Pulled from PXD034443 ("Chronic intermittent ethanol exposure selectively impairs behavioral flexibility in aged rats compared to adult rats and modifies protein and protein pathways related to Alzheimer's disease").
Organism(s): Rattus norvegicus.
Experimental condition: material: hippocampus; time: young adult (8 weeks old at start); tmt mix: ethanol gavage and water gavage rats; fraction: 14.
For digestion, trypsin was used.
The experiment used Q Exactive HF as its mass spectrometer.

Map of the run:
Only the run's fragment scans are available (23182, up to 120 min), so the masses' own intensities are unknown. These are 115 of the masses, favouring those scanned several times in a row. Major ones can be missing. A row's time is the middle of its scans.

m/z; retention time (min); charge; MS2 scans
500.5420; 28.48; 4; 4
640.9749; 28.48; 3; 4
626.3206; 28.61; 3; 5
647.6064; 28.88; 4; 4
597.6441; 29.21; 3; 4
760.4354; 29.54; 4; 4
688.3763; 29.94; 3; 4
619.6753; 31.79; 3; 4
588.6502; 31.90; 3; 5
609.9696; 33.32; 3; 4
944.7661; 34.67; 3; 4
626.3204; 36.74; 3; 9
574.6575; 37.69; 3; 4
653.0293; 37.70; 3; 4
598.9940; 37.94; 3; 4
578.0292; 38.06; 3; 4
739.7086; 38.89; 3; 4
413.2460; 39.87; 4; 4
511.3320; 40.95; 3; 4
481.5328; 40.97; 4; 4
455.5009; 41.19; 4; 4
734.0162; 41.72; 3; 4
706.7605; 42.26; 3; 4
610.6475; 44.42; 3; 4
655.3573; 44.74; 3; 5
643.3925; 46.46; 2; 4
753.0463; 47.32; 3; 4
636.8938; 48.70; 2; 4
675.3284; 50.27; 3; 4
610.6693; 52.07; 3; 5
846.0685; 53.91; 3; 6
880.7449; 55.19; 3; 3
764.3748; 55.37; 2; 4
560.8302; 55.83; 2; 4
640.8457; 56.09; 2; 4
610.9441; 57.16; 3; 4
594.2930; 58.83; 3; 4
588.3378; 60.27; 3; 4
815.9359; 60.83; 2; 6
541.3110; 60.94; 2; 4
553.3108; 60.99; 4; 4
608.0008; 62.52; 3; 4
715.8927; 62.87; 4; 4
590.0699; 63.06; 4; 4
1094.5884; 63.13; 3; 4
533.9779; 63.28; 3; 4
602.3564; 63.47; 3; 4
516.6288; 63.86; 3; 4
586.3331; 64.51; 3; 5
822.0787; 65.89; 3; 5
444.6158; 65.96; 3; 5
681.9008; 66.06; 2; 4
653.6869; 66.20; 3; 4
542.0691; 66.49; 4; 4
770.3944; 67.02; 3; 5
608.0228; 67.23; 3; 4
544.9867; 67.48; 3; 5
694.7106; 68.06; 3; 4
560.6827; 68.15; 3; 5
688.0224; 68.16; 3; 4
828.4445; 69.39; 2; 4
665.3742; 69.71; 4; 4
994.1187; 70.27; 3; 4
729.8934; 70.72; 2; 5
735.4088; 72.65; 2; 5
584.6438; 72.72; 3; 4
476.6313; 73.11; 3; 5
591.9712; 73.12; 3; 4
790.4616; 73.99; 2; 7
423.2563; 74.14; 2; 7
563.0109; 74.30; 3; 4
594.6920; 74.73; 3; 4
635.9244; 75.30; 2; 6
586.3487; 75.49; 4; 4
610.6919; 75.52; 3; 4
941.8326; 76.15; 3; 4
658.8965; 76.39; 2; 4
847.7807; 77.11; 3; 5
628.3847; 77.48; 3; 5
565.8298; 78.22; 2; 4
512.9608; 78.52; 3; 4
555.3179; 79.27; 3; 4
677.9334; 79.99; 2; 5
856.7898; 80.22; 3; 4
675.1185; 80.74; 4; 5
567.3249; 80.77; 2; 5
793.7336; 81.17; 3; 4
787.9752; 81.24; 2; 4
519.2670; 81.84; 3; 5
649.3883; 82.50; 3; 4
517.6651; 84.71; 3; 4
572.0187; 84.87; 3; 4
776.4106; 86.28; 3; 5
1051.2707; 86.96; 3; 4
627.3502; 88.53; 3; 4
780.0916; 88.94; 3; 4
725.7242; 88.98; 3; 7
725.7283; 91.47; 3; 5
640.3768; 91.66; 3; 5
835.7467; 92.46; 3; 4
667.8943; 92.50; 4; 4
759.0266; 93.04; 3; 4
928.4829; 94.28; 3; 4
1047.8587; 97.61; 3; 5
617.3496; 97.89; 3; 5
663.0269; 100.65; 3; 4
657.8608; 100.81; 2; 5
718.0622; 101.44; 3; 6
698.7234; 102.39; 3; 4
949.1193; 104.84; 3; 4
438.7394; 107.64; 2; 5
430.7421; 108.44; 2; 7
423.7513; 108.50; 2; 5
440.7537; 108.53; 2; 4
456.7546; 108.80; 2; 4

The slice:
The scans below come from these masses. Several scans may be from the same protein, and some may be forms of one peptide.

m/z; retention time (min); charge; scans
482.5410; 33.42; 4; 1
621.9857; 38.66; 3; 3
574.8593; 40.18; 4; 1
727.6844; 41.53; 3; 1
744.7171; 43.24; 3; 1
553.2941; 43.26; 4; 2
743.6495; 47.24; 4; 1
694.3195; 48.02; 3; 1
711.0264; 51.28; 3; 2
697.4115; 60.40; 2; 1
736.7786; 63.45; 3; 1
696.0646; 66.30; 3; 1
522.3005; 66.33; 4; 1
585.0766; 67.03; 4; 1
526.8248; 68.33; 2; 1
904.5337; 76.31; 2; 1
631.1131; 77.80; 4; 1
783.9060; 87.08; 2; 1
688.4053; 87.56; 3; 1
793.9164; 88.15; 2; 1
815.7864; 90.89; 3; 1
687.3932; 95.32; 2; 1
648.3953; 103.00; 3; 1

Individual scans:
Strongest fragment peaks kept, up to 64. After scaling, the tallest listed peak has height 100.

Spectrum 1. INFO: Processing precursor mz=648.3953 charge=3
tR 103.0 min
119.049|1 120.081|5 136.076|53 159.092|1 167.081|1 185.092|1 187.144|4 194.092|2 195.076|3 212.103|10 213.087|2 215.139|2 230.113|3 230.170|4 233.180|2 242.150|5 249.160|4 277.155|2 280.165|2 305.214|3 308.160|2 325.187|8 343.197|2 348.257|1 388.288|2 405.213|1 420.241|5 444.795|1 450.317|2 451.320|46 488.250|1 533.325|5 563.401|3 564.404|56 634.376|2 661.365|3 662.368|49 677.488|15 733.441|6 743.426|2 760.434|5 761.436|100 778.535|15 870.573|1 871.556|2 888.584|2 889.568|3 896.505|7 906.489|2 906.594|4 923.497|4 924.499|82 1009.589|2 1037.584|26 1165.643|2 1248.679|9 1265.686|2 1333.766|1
Proposed peptide: (+304.21)-DLEVYLQTLLK(+304.21), probability 0.99
Fragment ions:
136.076: Y immonium
187.144: int(TL-CO)
212.103: int(QT-H2O)
215.139: int(TL)
230.113: int(QT)
242.150: int(LQ)
249.160: int(YL-CO)
277.155: int(YL)
305.214: intact tag
325.187: int(LQT-H2O)
343.197: int(LQT)
405.213: int(YLQ)
420.241: b1+
444.795: y5-H2O++
451.320: y1+
533.325: b2+
564.404: y2+
634.376: a3+
662.368: b3+
677.488: y3+
733.441: a4+
743.426: b4-H2O+
761.436: b4+
778.535: y4+
888.584: y5-H2O+
889.568: y5-NH3+
896.505: a5+
906.489: b5-H2O+
906.594: y5+
924.499: b5+
1009.589: a6+
1037.584: b6+
1165.643: b7+
1248.679: b8-H2O+

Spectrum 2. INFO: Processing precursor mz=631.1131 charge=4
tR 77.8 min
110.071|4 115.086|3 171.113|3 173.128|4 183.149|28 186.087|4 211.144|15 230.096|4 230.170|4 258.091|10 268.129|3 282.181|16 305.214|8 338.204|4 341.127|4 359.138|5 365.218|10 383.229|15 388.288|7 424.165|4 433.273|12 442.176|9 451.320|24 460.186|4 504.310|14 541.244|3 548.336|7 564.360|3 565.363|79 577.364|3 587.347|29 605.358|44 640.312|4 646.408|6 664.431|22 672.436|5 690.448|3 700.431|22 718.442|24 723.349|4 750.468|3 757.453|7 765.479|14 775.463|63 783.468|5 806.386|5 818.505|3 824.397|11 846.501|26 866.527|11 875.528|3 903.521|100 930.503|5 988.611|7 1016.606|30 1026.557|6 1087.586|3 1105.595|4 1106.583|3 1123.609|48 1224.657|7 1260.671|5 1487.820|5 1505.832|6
Proposed peptide: (+304.21)-QATLGAGLPIATPC(+57.02)TTVNK(+304.21), probability 0.99
Fragment ions:
171.113: int(LG)
183.149: int(LP-CO)
186.087: int(GAG)
211.144: int(LP)
230.096: int(PC(+57.02)-CO)
258.091: int(PC(+57.02))
282.181: int(PIA)
305.214: intact tag
341.127: int(TPC(+57.02)-H2O)
359.138: int(TPC(+57.02))
383.229: int(PIAT)
433.273: b1+
451.320: y1+
460.186: int(TPC(+57.02)T)
504.310: b2+
548.336: y2-NH3+
565.363: y2+
577.364: a3+
587.347: b3-H2O+
605.358: b3+
640.312: int(PIATPC(+57.02))
664.431: y3+
690.448: a4+
700.431: b4-H2O+
718.442: b4+
757.453: b5-H2O+
765.479: y4+
775.463: b5+
818.505: a6+
846.501: b6+
866.527: y5+
875.528: a7+
903.521: b7+
988.611: a8+
1016.606: b8+
1026.557: y6+
1105.595: y7-H2O+
1106.583: y7-NH3+
1123.609: y7+
1224.657: y8+
1487.820: y11-H2O+
1505.832: y11+

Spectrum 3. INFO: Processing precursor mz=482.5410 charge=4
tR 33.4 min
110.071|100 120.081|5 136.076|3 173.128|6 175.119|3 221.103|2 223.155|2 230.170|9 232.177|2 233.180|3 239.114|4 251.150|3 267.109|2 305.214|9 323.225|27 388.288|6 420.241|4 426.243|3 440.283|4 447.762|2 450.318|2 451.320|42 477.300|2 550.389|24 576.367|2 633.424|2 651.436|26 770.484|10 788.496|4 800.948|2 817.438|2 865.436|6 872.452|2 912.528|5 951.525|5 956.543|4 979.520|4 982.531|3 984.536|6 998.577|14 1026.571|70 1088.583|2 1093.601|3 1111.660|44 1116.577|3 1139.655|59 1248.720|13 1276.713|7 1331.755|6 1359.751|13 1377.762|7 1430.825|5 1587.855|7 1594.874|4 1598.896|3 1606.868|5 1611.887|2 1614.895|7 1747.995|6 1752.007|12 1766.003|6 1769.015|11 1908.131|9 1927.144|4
Proposed peptide: no peptide assigned

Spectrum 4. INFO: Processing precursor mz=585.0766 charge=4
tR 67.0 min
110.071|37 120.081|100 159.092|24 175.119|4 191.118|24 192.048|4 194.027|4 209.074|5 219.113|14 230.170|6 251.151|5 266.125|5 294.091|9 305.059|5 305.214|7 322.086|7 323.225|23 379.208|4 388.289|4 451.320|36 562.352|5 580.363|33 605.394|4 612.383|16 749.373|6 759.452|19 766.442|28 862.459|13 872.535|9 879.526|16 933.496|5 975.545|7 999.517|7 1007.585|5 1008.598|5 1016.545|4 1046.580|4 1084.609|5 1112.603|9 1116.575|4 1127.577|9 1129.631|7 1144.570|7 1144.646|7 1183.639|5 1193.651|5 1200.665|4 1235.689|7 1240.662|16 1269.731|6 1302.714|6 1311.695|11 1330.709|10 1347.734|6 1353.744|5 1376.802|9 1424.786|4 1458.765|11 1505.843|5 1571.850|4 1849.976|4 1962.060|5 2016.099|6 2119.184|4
Proposed peptide: (+304.21)-FAIDSNQLHQLWEK(+304.21), probability 0.90
Fragment ions:
110.071: H immonium
120.081: F immonium
159.092: W immonium
251.151: int(LH)
266.125: int(HQ)
305.214: intact tag
379.208: int(QLH)
451.320: y1+
562.352: y2-H2O+
580.363: y2+
766.442: y3+
879.526: y4+
1007.585: y5+
1144.646: y6+
1193.651: b8+
1302.714: a9+
1330.709: b9+
1458.765: b10+
1571.850: b11+

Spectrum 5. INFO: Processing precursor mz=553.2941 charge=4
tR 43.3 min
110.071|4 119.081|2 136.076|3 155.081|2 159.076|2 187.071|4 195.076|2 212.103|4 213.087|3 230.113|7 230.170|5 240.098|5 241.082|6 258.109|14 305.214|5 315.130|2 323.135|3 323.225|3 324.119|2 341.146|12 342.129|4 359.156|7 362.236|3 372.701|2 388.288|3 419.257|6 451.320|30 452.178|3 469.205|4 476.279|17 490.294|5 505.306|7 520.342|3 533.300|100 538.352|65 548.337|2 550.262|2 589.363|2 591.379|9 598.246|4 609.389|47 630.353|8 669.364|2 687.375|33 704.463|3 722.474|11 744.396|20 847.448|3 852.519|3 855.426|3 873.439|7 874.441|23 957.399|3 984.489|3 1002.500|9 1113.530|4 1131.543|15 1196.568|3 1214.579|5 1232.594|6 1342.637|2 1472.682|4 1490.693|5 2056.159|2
Proposed peptide: (+304.21)-GGGGPGGEQETQELASK(+304.21), probability 0.99
Fragment ions:
155.081: int(GP)
159.076: int(AS)
187.071: int(GE)
212.103: int(GGP)
230.113: int(TQ)
240.098: int(EQ-H2O)
258.109: int(EQ)
305.214: intact tag
315.130: int(GEQ)
341.146: int(PGGE)
359.156: int(QET)
362.236: b1+
419.257: b2+
451.320: y1+
469.205: int(PGGEQ)
476.279: b3+
490.294: y6++
505.306: a4+
520.342: y2-H2O+
533.300: b4+
538.352: y2+
591.379: y3-H2O+
598.246: int(PGGEQE)
609.389: y3+
630.353: b5+
669.364: y9++
687.375: b6+
704.463: y4-H2O+
722.474: y4+
744.396: b7+
855.426: b8-H2O+
873.439: b8+

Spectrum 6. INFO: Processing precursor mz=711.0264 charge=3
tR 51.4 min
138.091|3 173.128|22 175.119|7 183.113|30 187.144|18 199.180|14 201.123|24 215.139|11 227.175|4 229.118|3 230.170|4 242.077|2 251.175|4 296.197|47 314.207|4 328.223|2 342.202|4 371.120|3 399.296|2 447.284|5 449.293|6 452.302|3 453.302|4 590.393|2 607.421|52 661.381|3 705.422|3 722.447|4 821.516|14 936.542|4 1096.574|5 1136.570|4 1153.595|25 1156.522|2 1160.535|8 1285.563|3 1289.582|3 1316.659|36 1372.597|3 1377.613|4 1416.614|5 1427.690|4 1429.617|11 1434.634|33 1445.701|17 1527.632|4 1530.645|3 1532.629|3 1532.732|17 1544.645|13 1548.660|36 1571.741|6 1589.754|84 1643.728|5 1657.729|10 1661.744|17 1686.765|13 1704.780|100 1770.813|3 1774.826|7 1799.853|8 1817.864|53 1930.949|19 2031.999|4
Proposed peptide: VTLLDGSEYGC(+57.02)DVDK(+304.21)R, probability 0.99
Fragment ions:
173.128: a2+
175.119: y1+
183.113: b2-H2O+
187.144: int(TL-CO)
199.180: int(LL-CO)
201.123: b2+
215.139: int(TL)
227.175: int(LL)
229.118: int(LD)
296.197: b3-H2O+
314.207: b3+
328.223: int(TLL)
342.202: int(LLD)
590.393: y2-NH3+
607.421: y2+
705.422: y3-NH3+
722.447: y3+
821.516: y4+
936.542: y5+
1096.574: y6+
1136.570: y7-NH3+
1153.595: y7+
1316.659: y8+
1427.690: y9-H2O+
1445.701: y9+
1532.732: y10+
1571.741: y11-H2O+
1589.754: y11+
1686.765: y12-H2O+
1704.780: y12+
1799.853: y13-H2O+
1817.864: y13+
1930.949: y14+
2031.999: y15+

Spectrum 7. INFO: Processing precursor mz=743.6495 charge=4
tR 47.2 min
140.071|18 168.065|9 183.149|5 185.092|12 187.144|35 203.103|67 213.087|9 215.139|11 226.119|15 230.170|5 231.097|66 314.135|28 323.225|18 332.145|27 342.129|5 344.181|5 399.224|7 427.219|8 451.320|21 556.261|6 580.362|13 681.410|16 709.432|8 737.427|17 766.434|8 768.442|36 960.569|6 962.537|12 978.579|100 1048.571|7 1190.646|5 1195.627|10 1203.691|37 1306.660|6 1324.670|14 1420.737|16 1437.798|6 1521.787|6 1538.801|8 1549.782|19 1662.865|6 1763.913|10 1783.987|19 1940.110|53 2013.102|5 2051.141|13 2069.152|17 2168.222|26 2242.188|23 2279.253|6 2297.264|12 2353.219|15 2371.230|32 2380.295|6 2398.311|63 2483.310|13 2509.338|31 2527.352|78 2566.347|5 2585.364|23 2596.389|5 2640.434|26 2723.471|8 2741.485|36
Proposed peptide: (+304.21)-TETIETEVEPTPHPQPLSTEK(+304.21), probability 0.90
Fragment ions:
451.320: y1+
580.362: y2+
681.410: y3+
768.442: y4+
960.569: y6-H2O+
978.579: y6+
1203.691: y8+
1437.798: y10+

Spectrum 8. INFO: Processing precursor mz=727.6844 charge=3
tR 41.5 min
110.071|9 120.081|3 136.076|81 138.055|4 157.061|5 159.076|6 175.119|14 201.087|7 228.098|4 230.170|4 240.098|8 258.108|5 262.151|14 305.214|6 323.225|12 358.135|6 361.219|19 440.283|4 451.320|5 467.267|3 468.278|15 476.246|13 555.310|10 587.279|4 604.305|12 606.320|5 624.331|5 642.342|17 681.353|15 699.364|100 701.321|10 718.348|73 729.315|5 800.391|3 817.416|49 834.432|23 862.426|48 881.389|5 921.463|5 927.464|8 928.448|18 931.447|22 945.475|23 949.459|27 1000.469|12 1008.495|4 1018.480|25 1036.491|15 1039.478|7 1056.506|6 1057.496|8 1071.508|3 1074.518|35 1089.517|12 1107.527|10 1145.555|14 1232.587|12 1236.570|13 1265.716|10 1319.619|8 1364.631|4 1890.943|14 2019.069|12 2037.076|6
Proposed peptide: (+304.21)-YSSGYSSAEQVNQDVSR, probability 0.99
Fragment ions:
136.076: Y immonium
159.076: int(SA)
175.119: y1+
201.087: int(AE)
240.098: int(EQ-H2O)
258.108: int(EQ)
262.151: y2+
305.214: intact tag
358.135: int(NQD)
361.219: y3+
440.283: a1+
468.278: b1+
476.246: y4+
555.310: b2+
587.279: y5-NH3+
604.305: y5+
624.331: b3-H2O+
642.342: b3+
681.353: b4-H2O+
699.364: b4+
701.321: y6-NH3+
718.348: y6+
800.391: y7-NH3+
817.416: y7+
834.432: a5+
862.426: b5+
921.463: a6+
927.464: y8-H2O+
928.448: y8-NH3+
931.447: b6-H2O+
945.475: y8+
949.459: b6+
1008.495: a7+
1018.480: b7-H2O+
1036.491: b7+
1056.506: y9-H2O+
1057.496: y9-NH3+
1074.518: y9+
1089.517: b8-H2O+
1107.527: b8+
1145.555: y10+
1232.587: y11+
1236.570: b9+
1319.619: y12+
1364.631: b10+

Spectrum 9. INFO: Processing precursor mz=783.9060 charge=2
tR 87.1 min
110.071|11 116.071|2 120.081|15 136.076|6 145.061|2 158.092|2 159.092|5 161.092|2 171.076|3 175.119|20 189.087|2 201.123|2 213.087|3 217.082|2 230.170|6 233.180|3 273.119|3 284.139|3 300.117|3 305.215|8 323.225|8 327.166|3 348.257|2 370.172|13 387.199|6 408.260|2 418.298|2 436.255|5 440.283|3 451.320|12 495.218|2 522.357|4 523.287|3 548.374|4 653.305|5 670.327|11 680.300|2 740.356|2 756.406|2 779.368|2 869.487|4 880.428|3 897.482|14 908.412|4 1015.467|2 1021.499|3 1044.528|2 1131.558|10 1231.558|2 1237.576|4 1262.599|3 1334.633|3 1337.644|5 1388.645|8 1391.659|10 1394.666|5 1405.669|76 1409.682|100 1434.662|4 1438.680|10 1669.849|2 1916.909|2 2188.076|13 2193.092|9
Proposed peptide: (+304.21)-MSFNLPWPDR, probability 0.99
Fragment ions:
120.081: F immonium
158.092: y1-NH3+
159.092: W immonium
175.119: y1+
273.119: y2-NH3+
305.215: intact tag
370.172: y3-NH3+
387.199: y3+
408.260: a1+
436.255: b1+
523.287: b2+
653.305: y5-NH3+
670.327: y5+
869.487: a5+
880.428: y7-NH3+
897.482: b5+
1044.528: y8+
1131.558: y9+

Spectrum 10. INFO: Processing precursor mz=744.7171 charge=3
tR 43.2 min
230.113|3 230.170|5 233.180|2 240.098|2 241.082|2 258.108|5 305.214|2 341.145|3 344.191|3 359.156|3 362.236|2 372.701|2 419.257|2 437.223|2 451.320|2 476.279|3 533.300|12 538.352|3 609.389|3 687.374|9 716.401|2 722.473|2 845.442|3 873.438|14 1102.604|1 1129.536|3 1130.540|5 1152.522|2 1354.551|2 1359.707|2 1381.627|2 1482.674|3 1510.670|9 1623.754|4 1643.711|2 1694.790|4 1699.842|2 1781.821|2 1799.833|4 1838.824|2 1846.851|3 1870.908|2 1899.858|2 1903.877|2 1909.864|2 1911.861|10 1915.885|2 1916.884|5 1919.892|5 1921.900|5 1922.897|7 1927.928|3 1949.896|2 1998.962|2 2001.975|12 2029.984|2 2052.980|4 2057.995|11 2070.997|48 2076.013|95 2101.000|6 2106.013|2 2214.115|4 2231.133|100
Relative to scan 5, this peptide measures about 21.98 Da heavier. The peaks in common include that scan's b3+, b4+, b6+, b8+, y1+, y2+, y3+ and y4+.
Proposed peptide: (+304.21)-GGGGPGGEQETQELASK(+304.21) with a sodium ion in place of a proton (+21.982 Da) (unlocalised), probability 0.90
Fragment ions:
305.214: intact tag
362.236: b1+
419.257: b2+
451.320: y1+
476.279: b3+
533.300: b4+
538.352: y2+
609.389: y3+
687.374: b6+
722.473: y4+
845.442: a8+
873.438: b8+
1152.522: b10+
1359.707: y9+
1381.627: b12+
1482.674: a13+
1510.670: b13+
1623.754: b14+
1694.790: b15+
1699.842: y13+
1781.821: b16+
1870.908: y16+

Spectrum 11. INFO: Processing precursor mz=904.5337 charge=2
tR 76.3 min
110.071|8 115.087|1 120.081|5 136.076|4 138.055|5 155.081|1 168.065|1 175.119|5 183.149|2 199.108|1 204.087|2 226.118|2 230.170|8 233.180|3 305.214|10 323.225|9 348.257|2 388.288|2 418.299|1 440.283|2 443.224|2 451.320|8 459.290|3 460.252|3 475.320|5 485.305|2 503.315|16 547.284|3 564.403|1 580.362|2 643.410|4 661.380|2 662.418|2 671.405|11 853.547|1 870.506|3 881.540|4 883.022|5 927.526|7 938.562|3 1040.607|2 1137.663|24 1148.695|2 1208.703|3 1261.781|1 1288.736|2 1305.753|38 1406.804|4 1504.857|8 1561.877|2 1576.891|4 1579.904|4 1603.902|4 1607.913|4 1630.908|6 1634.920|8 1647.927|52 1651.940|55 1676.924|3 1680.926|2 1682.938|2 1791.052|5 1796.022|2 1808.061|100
Proposed peptide: (+304.21)-PTPAPLGPILSPTSR, probability 0.99
Fragment ions:
175.119: y1+
305.214: intact tag
443.224: y4-NH3+
460.252: y4+
475.320: a2+
485.305: b2-H2O+
503.315: b2+
547.284: y5+
643.410: a4+
671.405: b4+
853.547: a6+
870.506: y8+
881.540: b6+
927.526: y9+
938.562: b7+
1040.607: y10+
1137.663: y11+
1148.695: b9+
1208.703: y12+
1261.781: b10+
1288.736: y13-NH3+
1305.753: y13+
1406.804: y14+
1808.061: precursor+

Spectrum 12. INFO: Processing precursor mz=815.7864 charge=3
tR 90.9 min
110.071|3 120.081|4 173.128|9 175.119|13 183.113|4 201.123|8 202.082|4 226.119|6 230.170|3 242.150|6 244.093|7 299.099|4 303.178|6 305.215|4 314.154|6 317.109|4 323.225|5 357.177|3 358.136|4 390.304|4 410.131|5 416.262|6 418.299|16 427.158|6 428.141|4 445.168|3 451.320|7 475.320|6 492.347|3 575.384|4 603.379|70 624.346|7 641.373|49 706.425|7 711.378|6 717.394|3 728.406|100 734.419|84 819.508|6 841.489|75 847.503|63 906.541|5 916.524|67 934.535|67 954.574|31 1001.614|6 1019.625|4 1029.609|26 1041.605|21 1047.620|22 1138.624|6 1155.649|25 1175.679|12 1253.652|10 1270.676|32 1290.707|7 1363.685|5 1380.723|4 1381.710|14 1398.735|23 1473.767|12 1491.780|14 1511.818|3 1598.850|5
Proposed peptide: (+304.21)-IGQMLSIQDNSLISPQLQR, probability 0.99
Fragment ions:
173.128: int(LS-CO)
175.119: y1+
183.113: int(LS-H2O)
201.123: int(LS)
202.082: int(NS)
226.119: int(PQ)
242.150: int(IQ)
244.093: int(QD)
299.099: int(DNS-H2O)
303.178: y2+
305.215: intact tag
317.109: int(DNS)
357.177: int(IQD)
358.136: int(QDN)
390.304: a1+
416.262: y3+
418.299: b1+
445.168: int(QDNS)
475.320: b2+
575.384: a3+
603.379: b3+
624.346: y5-NH3+
641.373: y5+
706.425: a4+
711.378: y6-NH3+
717.394: b4-NH3+
728.406: y6+
734.419: b4+
819.508: a5+
841.489: y7+
847.503: b5+
906.541: a6+
916.524: b6-H2O+
934.535: b6+
954.574: y8+
1019.625: a7+
1029.609: b7-H2O+
1041.605: y9+
1047.620: b7+
1138.624: y10-NH3+
1155.649: y10+
1175.679: b8+
1253.652: y11-NH3+
1270.676: y11+
1290.707: b9+
1380.723: y12-H2O+
1381.710: y12-NH3+
1398.735: y12+
1473.767: b11-H2O+
1491.780: b11+
1511.818: y13+
1598.850: y14+

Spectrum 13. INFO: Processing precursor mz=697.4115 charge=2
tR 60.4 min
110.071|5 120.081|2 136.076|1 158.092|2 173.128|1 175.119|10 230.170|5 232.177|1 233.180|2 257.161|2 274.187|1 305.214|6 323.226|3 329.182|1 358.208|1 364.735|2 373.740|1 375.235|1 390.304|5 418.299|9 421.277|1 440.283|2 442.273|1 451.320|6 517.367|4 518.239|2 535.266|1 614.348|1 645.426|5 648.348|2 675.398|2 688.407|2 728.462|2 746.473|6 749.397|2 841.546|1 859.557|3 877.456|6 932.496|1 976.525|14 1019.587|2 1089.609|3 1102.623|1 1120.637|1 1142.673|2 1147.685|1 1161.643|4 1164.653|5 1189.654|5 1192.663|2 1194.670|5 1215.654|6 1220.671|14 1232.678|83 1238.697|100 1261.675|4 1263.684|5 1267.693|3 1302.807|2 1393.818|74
Proposed peptide: (+304.21)-IVQTLC(+57.02)TVR, probability 0.99
Fragment ions:
158.092: y1-NH3+
175.119: y1+
257.161: y2-NH3+
274.187: y2+
305.214: intact tag
358.208: y3-NH3+
375.235: y3+
390.304: a1+
418.299: b1+
517.367: b2+
518.239: y4-NH3+
535.266: y4+
645.426: b3+
648.348: y5+
688.407: precursor-H2O++
728.462: b4-H2O+
746.473: b4+
749.397: y6+
841.546: b5-H2O+
859.557: b5+
877.456: y7+
976.525: y8+
1019.587: b6+
1102.623: b7-H2O+
1120.637: b7+
1393.818: precursor+

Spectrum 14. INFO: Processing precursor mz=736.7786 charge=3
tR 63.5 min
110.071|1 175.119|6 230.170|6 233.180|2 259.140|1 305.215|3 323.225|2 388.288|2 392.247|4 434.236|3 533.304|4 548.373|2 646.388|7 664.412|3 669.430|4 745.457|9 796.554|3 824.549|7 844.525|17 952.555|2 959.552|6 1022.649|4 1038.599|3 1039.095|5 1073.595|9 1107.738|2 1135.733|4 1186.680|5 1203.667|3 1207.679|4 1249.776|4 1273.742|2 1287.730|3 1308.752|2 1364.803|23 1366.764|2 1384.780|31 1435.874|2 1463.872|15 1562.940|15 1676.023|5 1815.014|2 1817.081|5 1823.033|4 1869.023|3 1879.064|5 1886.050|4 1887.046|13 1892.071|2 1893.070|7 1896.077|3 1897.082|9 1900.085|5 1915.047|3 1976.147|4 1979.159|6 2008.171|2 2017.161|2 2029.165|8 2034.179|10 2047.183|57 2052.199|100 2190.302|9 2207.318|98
Proposed peptide: (+304.21)-SK(+304.21)PTLNDVVIVSATR, probability 0.99
Fragment ions:
175.119: y1+
259.140: y2-NH3+
305.215: intact tag
392.247: b1+
434.236: y4+
533.304: y5+
646.388: y6+
745.457: y7+
796.554: a2+
824.549: b2+
844.525: y8+
959.552: y9+
1022.649: b4+
1073.595: y10+
1107.738: a5+
1135.733: b5+
1186.680: y11+
1249.776: b6+
1287.730: y12+
1364.803: b7+
1366.764: y13-H2O+
1384.780: y13+
1435.874: a8+
1463.872: b8+
1562.940: b9+
1676.023: b10+
1817.081: y14+

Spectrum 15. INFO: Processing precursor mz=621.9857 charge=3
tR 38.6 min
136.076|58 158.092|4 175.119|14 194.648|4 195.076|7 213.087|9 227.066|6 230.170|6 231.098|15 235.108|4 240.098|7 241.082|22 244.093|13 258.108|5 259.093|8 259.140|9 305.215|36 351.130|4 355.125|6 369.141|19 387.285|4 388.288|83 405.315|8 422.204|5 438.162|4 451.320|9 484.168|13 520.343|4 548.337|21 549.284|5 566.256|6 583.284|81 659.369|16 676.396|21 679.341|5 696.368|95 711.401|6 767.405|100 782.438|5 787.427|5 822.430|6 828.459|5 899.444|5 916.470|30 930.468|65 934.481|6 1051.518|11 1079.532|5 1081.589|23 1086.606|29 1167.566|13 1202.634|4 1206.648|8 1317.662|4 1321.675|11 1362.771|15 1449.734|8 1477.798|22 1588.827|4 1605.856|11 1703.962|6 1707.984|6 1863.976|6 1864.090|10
Proposed peptide: EEQDK(+304.21)YAIGSYTR, probability 0.99
Fragment ions:
136.076: Y immonium
158.092: y1-NH3+
175.119: y1+
231.098: a2+
235.108: int(YA)
240.098: int(EQ-H2O)
241.082: b2-H2O+
244.093: int(QD)
258.108: int(EQ)
259.093: b2+
259.140: y2-NH3+
305.215: intact tag
369.141: b3-H2O+
422.204: y3-NH3+
484.168: b4-H2O+
520.343: int(DK(+304.21)-CO)
548.337: int(DK(+304.21))
566.256: y5-NH3+
583.284: y5+
676.396: int(QDK(+304.21))
679.341: y6-NH3+
696.368: y6+
711.401: int(DK(+304.21)Y)
767.405: y7+
782.438: int(DK(+304.21)YA)
916.470: b5-H2O+
930.468: y8+
934.481: b5+
1079.532: b6-H2O+
1362.771: y9+
1477.798: y10+
1588.827: y11-NH3+
1605.856: y11+

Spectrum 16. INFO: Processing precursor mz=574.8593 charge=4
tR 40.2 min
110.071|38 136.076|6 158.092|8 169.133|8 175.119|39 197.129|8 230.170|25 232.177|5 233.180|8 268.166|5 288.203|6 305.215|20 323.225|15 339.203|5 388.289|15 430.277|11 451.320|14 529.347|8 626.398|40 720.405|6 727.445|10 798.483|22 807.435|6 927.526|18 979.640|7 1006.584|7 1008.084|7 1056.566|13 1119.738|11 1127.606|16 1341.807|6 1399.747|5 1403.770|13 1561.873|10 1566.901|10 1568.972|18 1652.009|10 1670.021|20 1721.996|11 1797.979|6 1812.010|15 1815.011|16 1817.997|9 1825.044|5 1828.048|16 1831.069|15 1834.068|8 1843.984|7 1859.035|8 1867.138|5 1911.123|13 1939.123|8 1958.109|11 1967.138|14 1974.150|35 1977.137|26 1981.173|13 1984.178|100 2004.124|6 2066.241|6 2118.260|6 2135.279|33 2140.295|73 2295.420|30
Proposed peptide: (+304.21)-K(+304.21)K(+304.21)AEEATPVAALR, probability 0.99
Fragment ions:
158.092: y1-NH3+
175.119: y1+
288.203: y2+
305.215: intact tag
430.277: y4+
529.347: y5+
626.398: y6+
727.445: y7+
798.483: y8+
927.526: y9+
1056.566: y10+
1127.606: y11+
1867.138: b9+

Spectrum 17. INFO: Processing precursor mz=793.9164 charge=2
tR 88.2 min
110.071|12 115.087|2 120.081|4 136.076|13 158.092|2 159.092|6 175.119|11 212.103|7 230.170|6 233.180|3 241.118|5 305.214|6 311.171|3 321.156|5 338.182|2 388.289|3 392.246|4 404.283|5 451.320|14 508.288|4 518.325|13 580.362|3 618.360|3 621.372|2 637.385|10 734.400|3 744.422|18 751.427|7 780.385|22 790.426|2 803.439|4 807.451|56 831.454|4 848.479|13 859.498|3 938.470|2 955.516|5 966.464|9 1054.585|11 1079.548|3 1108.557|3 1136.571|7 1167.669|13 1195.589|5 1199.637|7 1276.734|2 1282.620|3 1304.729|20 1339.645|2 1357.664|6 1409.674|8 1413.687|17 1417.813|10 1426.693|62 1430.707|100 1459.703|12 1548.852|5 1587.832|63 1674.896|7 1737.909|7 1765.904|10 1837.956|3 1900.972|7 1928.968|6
Proposed peptide: (+304.21)-SSWDWIGLYR, probability 0.99
Fragment ions:
136.076: Y immonium
158.092: y1-NH3+
159.092: W immonium
175.119: y1+
305.214: intact tag
321.156: y2-NH3+
338.182: y2+
392.246: b1+
508.288: y4+
621.372: y5+
780.385: b4+
790.426: y6-NH3+
807.451: y6+
938.470: a5+
966.464: b5+
1079.548: b6+
1108.557: y8+
1136.571: b7+
1195.589: y9+

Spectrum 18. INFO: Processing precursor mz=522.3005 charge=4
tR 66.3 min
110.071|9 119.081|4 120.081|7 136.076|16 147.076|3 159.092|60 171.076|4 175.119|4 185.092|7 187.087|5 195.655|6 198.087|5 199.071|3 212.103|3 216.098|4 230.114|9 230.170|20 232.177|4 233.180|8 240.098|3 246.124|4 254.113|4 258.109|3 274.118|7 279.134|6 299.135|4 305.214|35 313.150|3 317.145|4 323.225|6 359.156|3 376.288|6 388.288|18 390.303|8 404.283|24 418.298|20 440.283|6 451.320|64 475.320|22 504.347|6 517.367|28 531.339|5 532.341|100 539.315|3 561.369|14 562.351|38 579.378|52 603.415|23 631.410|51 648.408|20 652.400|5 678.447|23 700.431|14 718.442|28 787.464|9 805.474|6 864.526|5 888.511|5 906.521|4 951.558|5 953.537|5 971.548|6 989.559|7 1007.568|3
Proposed peptide: (+304.21)-IGGVSSTTQSWVQK(+304.21), probability 0.99
Fragment ions:
159.092: W immonium
198.087: int(QS-H2O)
212.103: int(TQ-H2O)
216.098: int(QS)
230.114: int(TQ)
246.124: int(SW-CO)
274.118: int(SW)
299.135: int(TQS-H2O)
305.214: intact tag
317.145: int(TQS)
390.303: a1+
418.298: b1+
451.320: y1+
475.320: b2+
504.347: a3+
532.341: b3+
561.369: y2-H2O+
562.351: y2-NH3+
579.378: y2+
603.415: a4+
631.410: b4+
678.447: y3+
700.431: b5-H2O+
718.442: b5+
787.464: b6-H2O+
805.474: b6+
864.526: y4+
888.511: b7-H2O+
906.521: b7+
951.558: y5+
989.559: b8-H2O+
1007.568: b8+

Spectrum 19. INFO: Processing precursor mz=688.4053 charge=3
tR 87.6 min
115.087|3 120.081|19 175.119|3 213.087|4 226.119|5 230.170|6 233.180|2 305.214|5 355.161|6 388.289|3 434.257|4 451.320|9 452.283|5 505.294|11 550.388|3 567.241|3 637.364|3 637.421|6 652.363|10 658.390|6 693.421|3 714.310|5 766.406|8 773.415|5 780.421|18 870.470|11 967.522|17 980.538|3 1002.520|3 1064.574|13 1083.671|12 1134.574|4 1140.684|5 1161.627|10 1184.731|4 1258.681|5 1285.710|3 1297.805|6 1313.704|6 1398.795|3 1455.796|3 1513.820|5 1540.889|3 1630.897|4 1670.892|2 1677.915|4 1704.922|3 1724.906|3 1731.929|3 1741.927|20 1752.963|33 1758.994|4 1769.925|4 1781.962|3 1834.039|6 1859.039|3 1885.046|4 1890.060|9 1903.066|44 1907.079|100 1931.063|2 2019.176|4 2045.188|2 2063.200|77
Proposed peptide: not identified

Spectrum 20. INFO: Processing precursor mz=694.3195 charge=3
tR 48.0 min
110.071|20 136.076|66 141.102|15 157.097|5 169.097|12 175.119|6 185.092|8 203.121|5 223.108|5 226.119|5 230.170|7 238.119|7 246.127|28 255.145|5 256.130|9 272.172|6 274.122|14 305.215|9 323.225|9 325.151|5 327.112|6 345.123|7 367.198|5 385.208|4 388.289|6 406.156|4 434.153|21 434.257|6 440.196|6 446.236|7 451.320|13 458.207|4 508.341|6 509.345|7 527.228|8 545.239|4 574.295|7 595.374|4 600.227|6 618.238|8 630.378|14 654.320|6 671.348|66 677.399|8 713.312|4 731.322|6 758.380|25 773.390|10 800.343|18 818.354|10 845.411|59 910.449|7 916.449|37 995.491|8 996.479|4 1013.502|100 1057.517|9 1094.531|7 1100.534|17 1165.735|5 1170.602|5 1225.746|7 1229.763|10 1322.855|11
Proposed peptide: C(+57.02)IC(+57.02)PSLSYSPASSPQSSPR, probability 0.99
Fragment ions:
136.076: Y immonium
141.102: int(PA-CO)
157.097: int(PS-CO)
169.097: int(PA)
175.119: y1+
185.092: int(PS)
226.119: int(PQ)
238.119: int(SPA-H2O)
246.127: a2+
255.145: y2-NH3+
256.130: int(SPA)
272.172: y2+
274.122: b2+
327.112: int(C(+57.02)PS-H2O)
345.123: int(C(+57.02)PS)
385.208: int(PSLS)
406.156: a3+
434.153: b3+
446.236: y4+
458.207: int(IC(+57.02)PS)
574.295: y5+
600.227: b5-H2O+
618.238: b5+
654.320: y6-NH3+
671.348: y6+
713.312: b6-H2O+
731.322: b6+
758.380: y7+
800.343: b7-H2O+
818.354: b7+
845.411: y8+
916.449: y9+
995.491: y10-H2O+
996.479: y10-NH3+
1013.502: y10+
1100.534: y11+

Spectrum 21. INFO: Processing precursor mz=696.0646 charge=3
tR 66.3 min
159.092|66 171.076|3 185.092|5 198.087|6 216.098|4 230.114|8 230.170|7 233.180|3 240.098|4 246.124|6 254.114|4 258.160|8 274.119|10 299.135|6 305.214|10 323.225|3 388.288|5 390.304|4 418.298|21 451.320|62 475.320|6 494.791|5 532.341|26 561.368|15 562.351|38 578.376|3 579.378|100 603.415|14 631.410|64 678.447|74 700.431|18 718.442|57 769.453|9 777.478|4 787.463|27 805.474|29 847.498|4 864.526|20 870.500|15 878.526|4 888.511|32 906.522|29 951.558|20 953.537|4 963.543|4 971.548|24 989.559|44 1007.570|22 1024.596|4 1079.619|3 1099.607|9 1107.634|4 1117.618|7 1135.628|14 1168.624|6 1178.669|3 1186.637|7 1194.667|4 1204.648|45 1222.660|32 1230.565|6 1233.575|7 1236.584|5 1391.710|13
The same neutral mass as scan 18, in a different charge state and at about the same time. Recurring here: scan 18's b6+, b7+, b8+, y1+, y2+, y3+, y4+ and y5+.
Proposed peptide: (+304.21)-IGGVSSTTQSWVQK(+304.21), probability 0.99
Fragment ions:
159.092: W immonium
198.087: int(QS-H2O)
216.098: int(QS)
230.114: int(TQ)
246.124: int(SW-CO)
274.119: int(SW)
305.214: intact tag
390.304: a1+
418.298: b1+
451.320: y1+
475.320: b2+
532.341: b3+
561.368: y2-H2O+
562.351: y2-NH3+
579.378: y2+
603.415: a4+
631.410: b4+
678.447: y3+
700.431: b5-H2O+
718.442: b5+
777.478: a6+
787.463: b6-H2O+
805.474: b6+
847.498: y4-NH3+
864.526: y4+
878.526: a7+
888.511: b7-H2O+
906.522: b7+
951.558: y5+
989.559: b8-H2O+
1007.570: b8+
1079.619: y6+
1107.634: a9+
1117.618: b9-H2O+
1135.628: b9+
1194.667: a10+
1204.648: b10-H2O+
1222.660: b10+
1391.710: b11-NH3+

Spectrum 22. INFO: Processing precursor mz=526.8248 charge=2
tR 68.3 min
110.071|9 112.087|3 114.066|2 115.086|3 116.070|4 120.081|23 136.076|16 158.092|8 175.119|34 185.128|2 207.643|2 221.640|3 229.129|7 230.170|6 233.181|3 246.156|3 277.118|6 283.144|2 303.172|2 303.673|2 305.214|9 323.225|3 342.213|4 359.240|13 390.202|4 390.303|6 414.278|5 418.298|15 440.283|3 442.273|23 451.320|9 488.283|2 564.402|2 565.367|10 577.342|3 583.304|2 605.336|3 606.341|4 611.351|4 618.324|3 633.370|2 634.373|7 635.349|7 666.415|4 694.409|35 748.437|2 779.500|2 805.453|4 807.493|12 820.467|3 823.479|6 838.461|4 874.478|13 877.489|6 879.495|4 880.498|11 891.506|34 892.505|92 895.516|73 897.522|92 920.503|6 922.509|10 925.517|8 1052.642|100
Proposed peptide: unassigned

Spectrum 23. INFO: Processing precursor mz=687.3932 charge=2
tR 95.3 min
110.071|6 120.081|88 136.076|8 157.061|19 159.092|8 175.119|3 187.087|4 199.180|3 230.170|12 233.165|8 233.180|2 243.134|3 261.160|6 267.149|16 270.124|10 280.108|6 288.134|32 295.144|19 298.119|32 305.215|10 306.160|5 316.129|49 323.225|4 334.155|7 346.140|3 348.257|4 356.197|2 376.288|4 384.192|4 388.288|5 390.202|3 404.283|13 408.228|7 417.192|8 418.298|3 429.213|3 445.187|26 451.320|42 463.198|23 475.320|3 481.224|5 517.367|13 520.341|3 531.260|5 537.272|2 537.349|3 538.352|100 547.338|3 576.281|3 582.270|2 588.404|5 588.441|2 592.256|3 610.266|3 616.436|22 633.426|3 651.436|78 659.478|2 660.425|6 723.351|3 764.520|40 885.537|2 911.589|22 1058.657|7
Proposed peptide: EWFFLISK(+304.21), probability 0.95
Fragment ions:
120.081: F immonium
159.092: W immonium
233.165: int(FL-CO)
261.160: int(FL)
267.149: int(FF-CO)
288.134: a2+
295.144: int(FF)
298.119: b2-H2O+
305.215: intact tag
306.160: int(WF-CO)
316.129: b2+
334.155: int(WF)
408.228: int(FFL)
445.187: b3-H2O+
451.320: y1+
463.198: b3+
481.224: int(WFF)
520.341: y2-H2O+
538.352: y2+
582.270: a4+
592.256: b4-H2O+
610.266: b4+
633.426: y3-H2O+
651.436: y3+
723.351: b5+
764.520: y4+
911.589: y5+
1058.657: y6+

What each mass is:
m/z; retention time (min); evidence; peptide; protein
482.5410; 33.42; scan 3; unlabelled; -
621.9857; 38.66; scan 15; EEQDK(+304.21)YAIGSYTR; Acat1
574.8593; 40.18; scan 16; (+304.21)-K(+304.21)K(+304.21)AEEATPVAALR; Epb41l3
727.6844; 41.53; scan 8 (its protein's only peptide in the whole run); (+304.21)-YSSGYSSAEQVNQDVSR; Fam219b (rests on one peptide)
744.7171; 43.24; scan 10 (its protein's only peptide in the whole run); (+304.21)-GGGGPGGEQETQELASK(+304.21), carrying a sodium ion in place of a proton (+21.982 Da) at an undetermined site; Purb (rests on one peptide)
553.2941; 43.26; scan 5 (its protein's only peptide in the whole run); (+304.21)-GGGGPGGEQETQELASK(+304.21); Purb (rests on one peptide)
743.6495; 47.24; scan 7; (+304.21)-TETIETEVEPTPHPQPLSTEK(+304.21); Epb41l3
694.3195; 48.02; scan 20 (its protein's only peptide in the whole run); C(+57.02)IC(+57.02)PSLSYSPASSPQSSPR; Camkk2 (rests on one peptide)
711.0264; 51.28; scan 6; VTLLDGSEYGC(+57.02)DVDK(+304.21)R; Epb41l3
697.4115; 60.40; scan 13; (+304.21)-IVQTLC(+57.02)TVR; Coq8b
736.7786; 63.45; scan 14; (+304.21)-SK(+304.21)PTLNDVVIVSATR; Acat1
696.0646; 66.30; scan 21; (+304.21)-IGGVSSTTQSWVQK(+304.21); Epb41l3
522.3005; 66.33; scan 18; (+304.21)-IGGVSSTTQSWVQK(+304.21); Epb41l3
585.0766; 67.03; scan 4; (+304.21)-FAIDSNQLHQLWEK(+304.21); Inpp5j
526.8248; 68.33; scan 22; unlabelled; -
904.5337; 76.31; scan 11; (+304.21)-PTPAPLGPILSPTSR; Inpp5j
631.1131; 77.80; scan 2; (+304.21)-QATLGAGLPIATPC(+57.02)TTVNK(+304.21); Acat1
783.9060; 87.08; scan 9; (+304.21)-MSFNLPWPDR; Tbc1d23
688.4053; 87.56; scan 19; unlabelled; -
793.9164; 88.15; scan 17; (+304.21)-SSWDWIGLYR; Inpp5j
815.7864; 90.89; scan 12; (+304.21)-IGQMLSIQDNSLISPQLQR; Coq8b
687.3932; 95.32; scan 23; EWFFLISK(+304.21); Nedd4
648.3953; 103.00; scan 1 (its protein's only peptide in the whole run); (+304.21)-DLEVYLQTLLK(+304.21); Nisch (rests on one peptide)

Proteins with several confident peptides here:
- Scans 2, 14 and 15: 3 peptides of Acetyl-CoA acetyltransferase, mitochondrial (Acat1, P17764). These scans cover residues 32-46, 103-121 and 206-218 of its 424 residues.
- Scans 4, 11 and 17: 3 peptides of Phosphatidylinositol 4,5-bisphosphate 5-phosphatase A (Inpp5j, Q9JMC1). These scans cover residues 151-165, 613-626 and 763-772 of its 1001 residues.
- Scans 6, 7, 16, 18 and 21: 4 peptides of Erythrocyte membrane protein band 4.1-like 3 (Epb41l3, A6KF70). These scans cover residues 117-132, 507-519, 828-841 and 846-866 of its 1105 residues.
- Scans 12 and 13: 2 peptides of Atypical kinase COQ8B, mitochondrial (Coq8b, Q6AY19). These scans cover residues 138-146 and 152-170 of its 528 residues.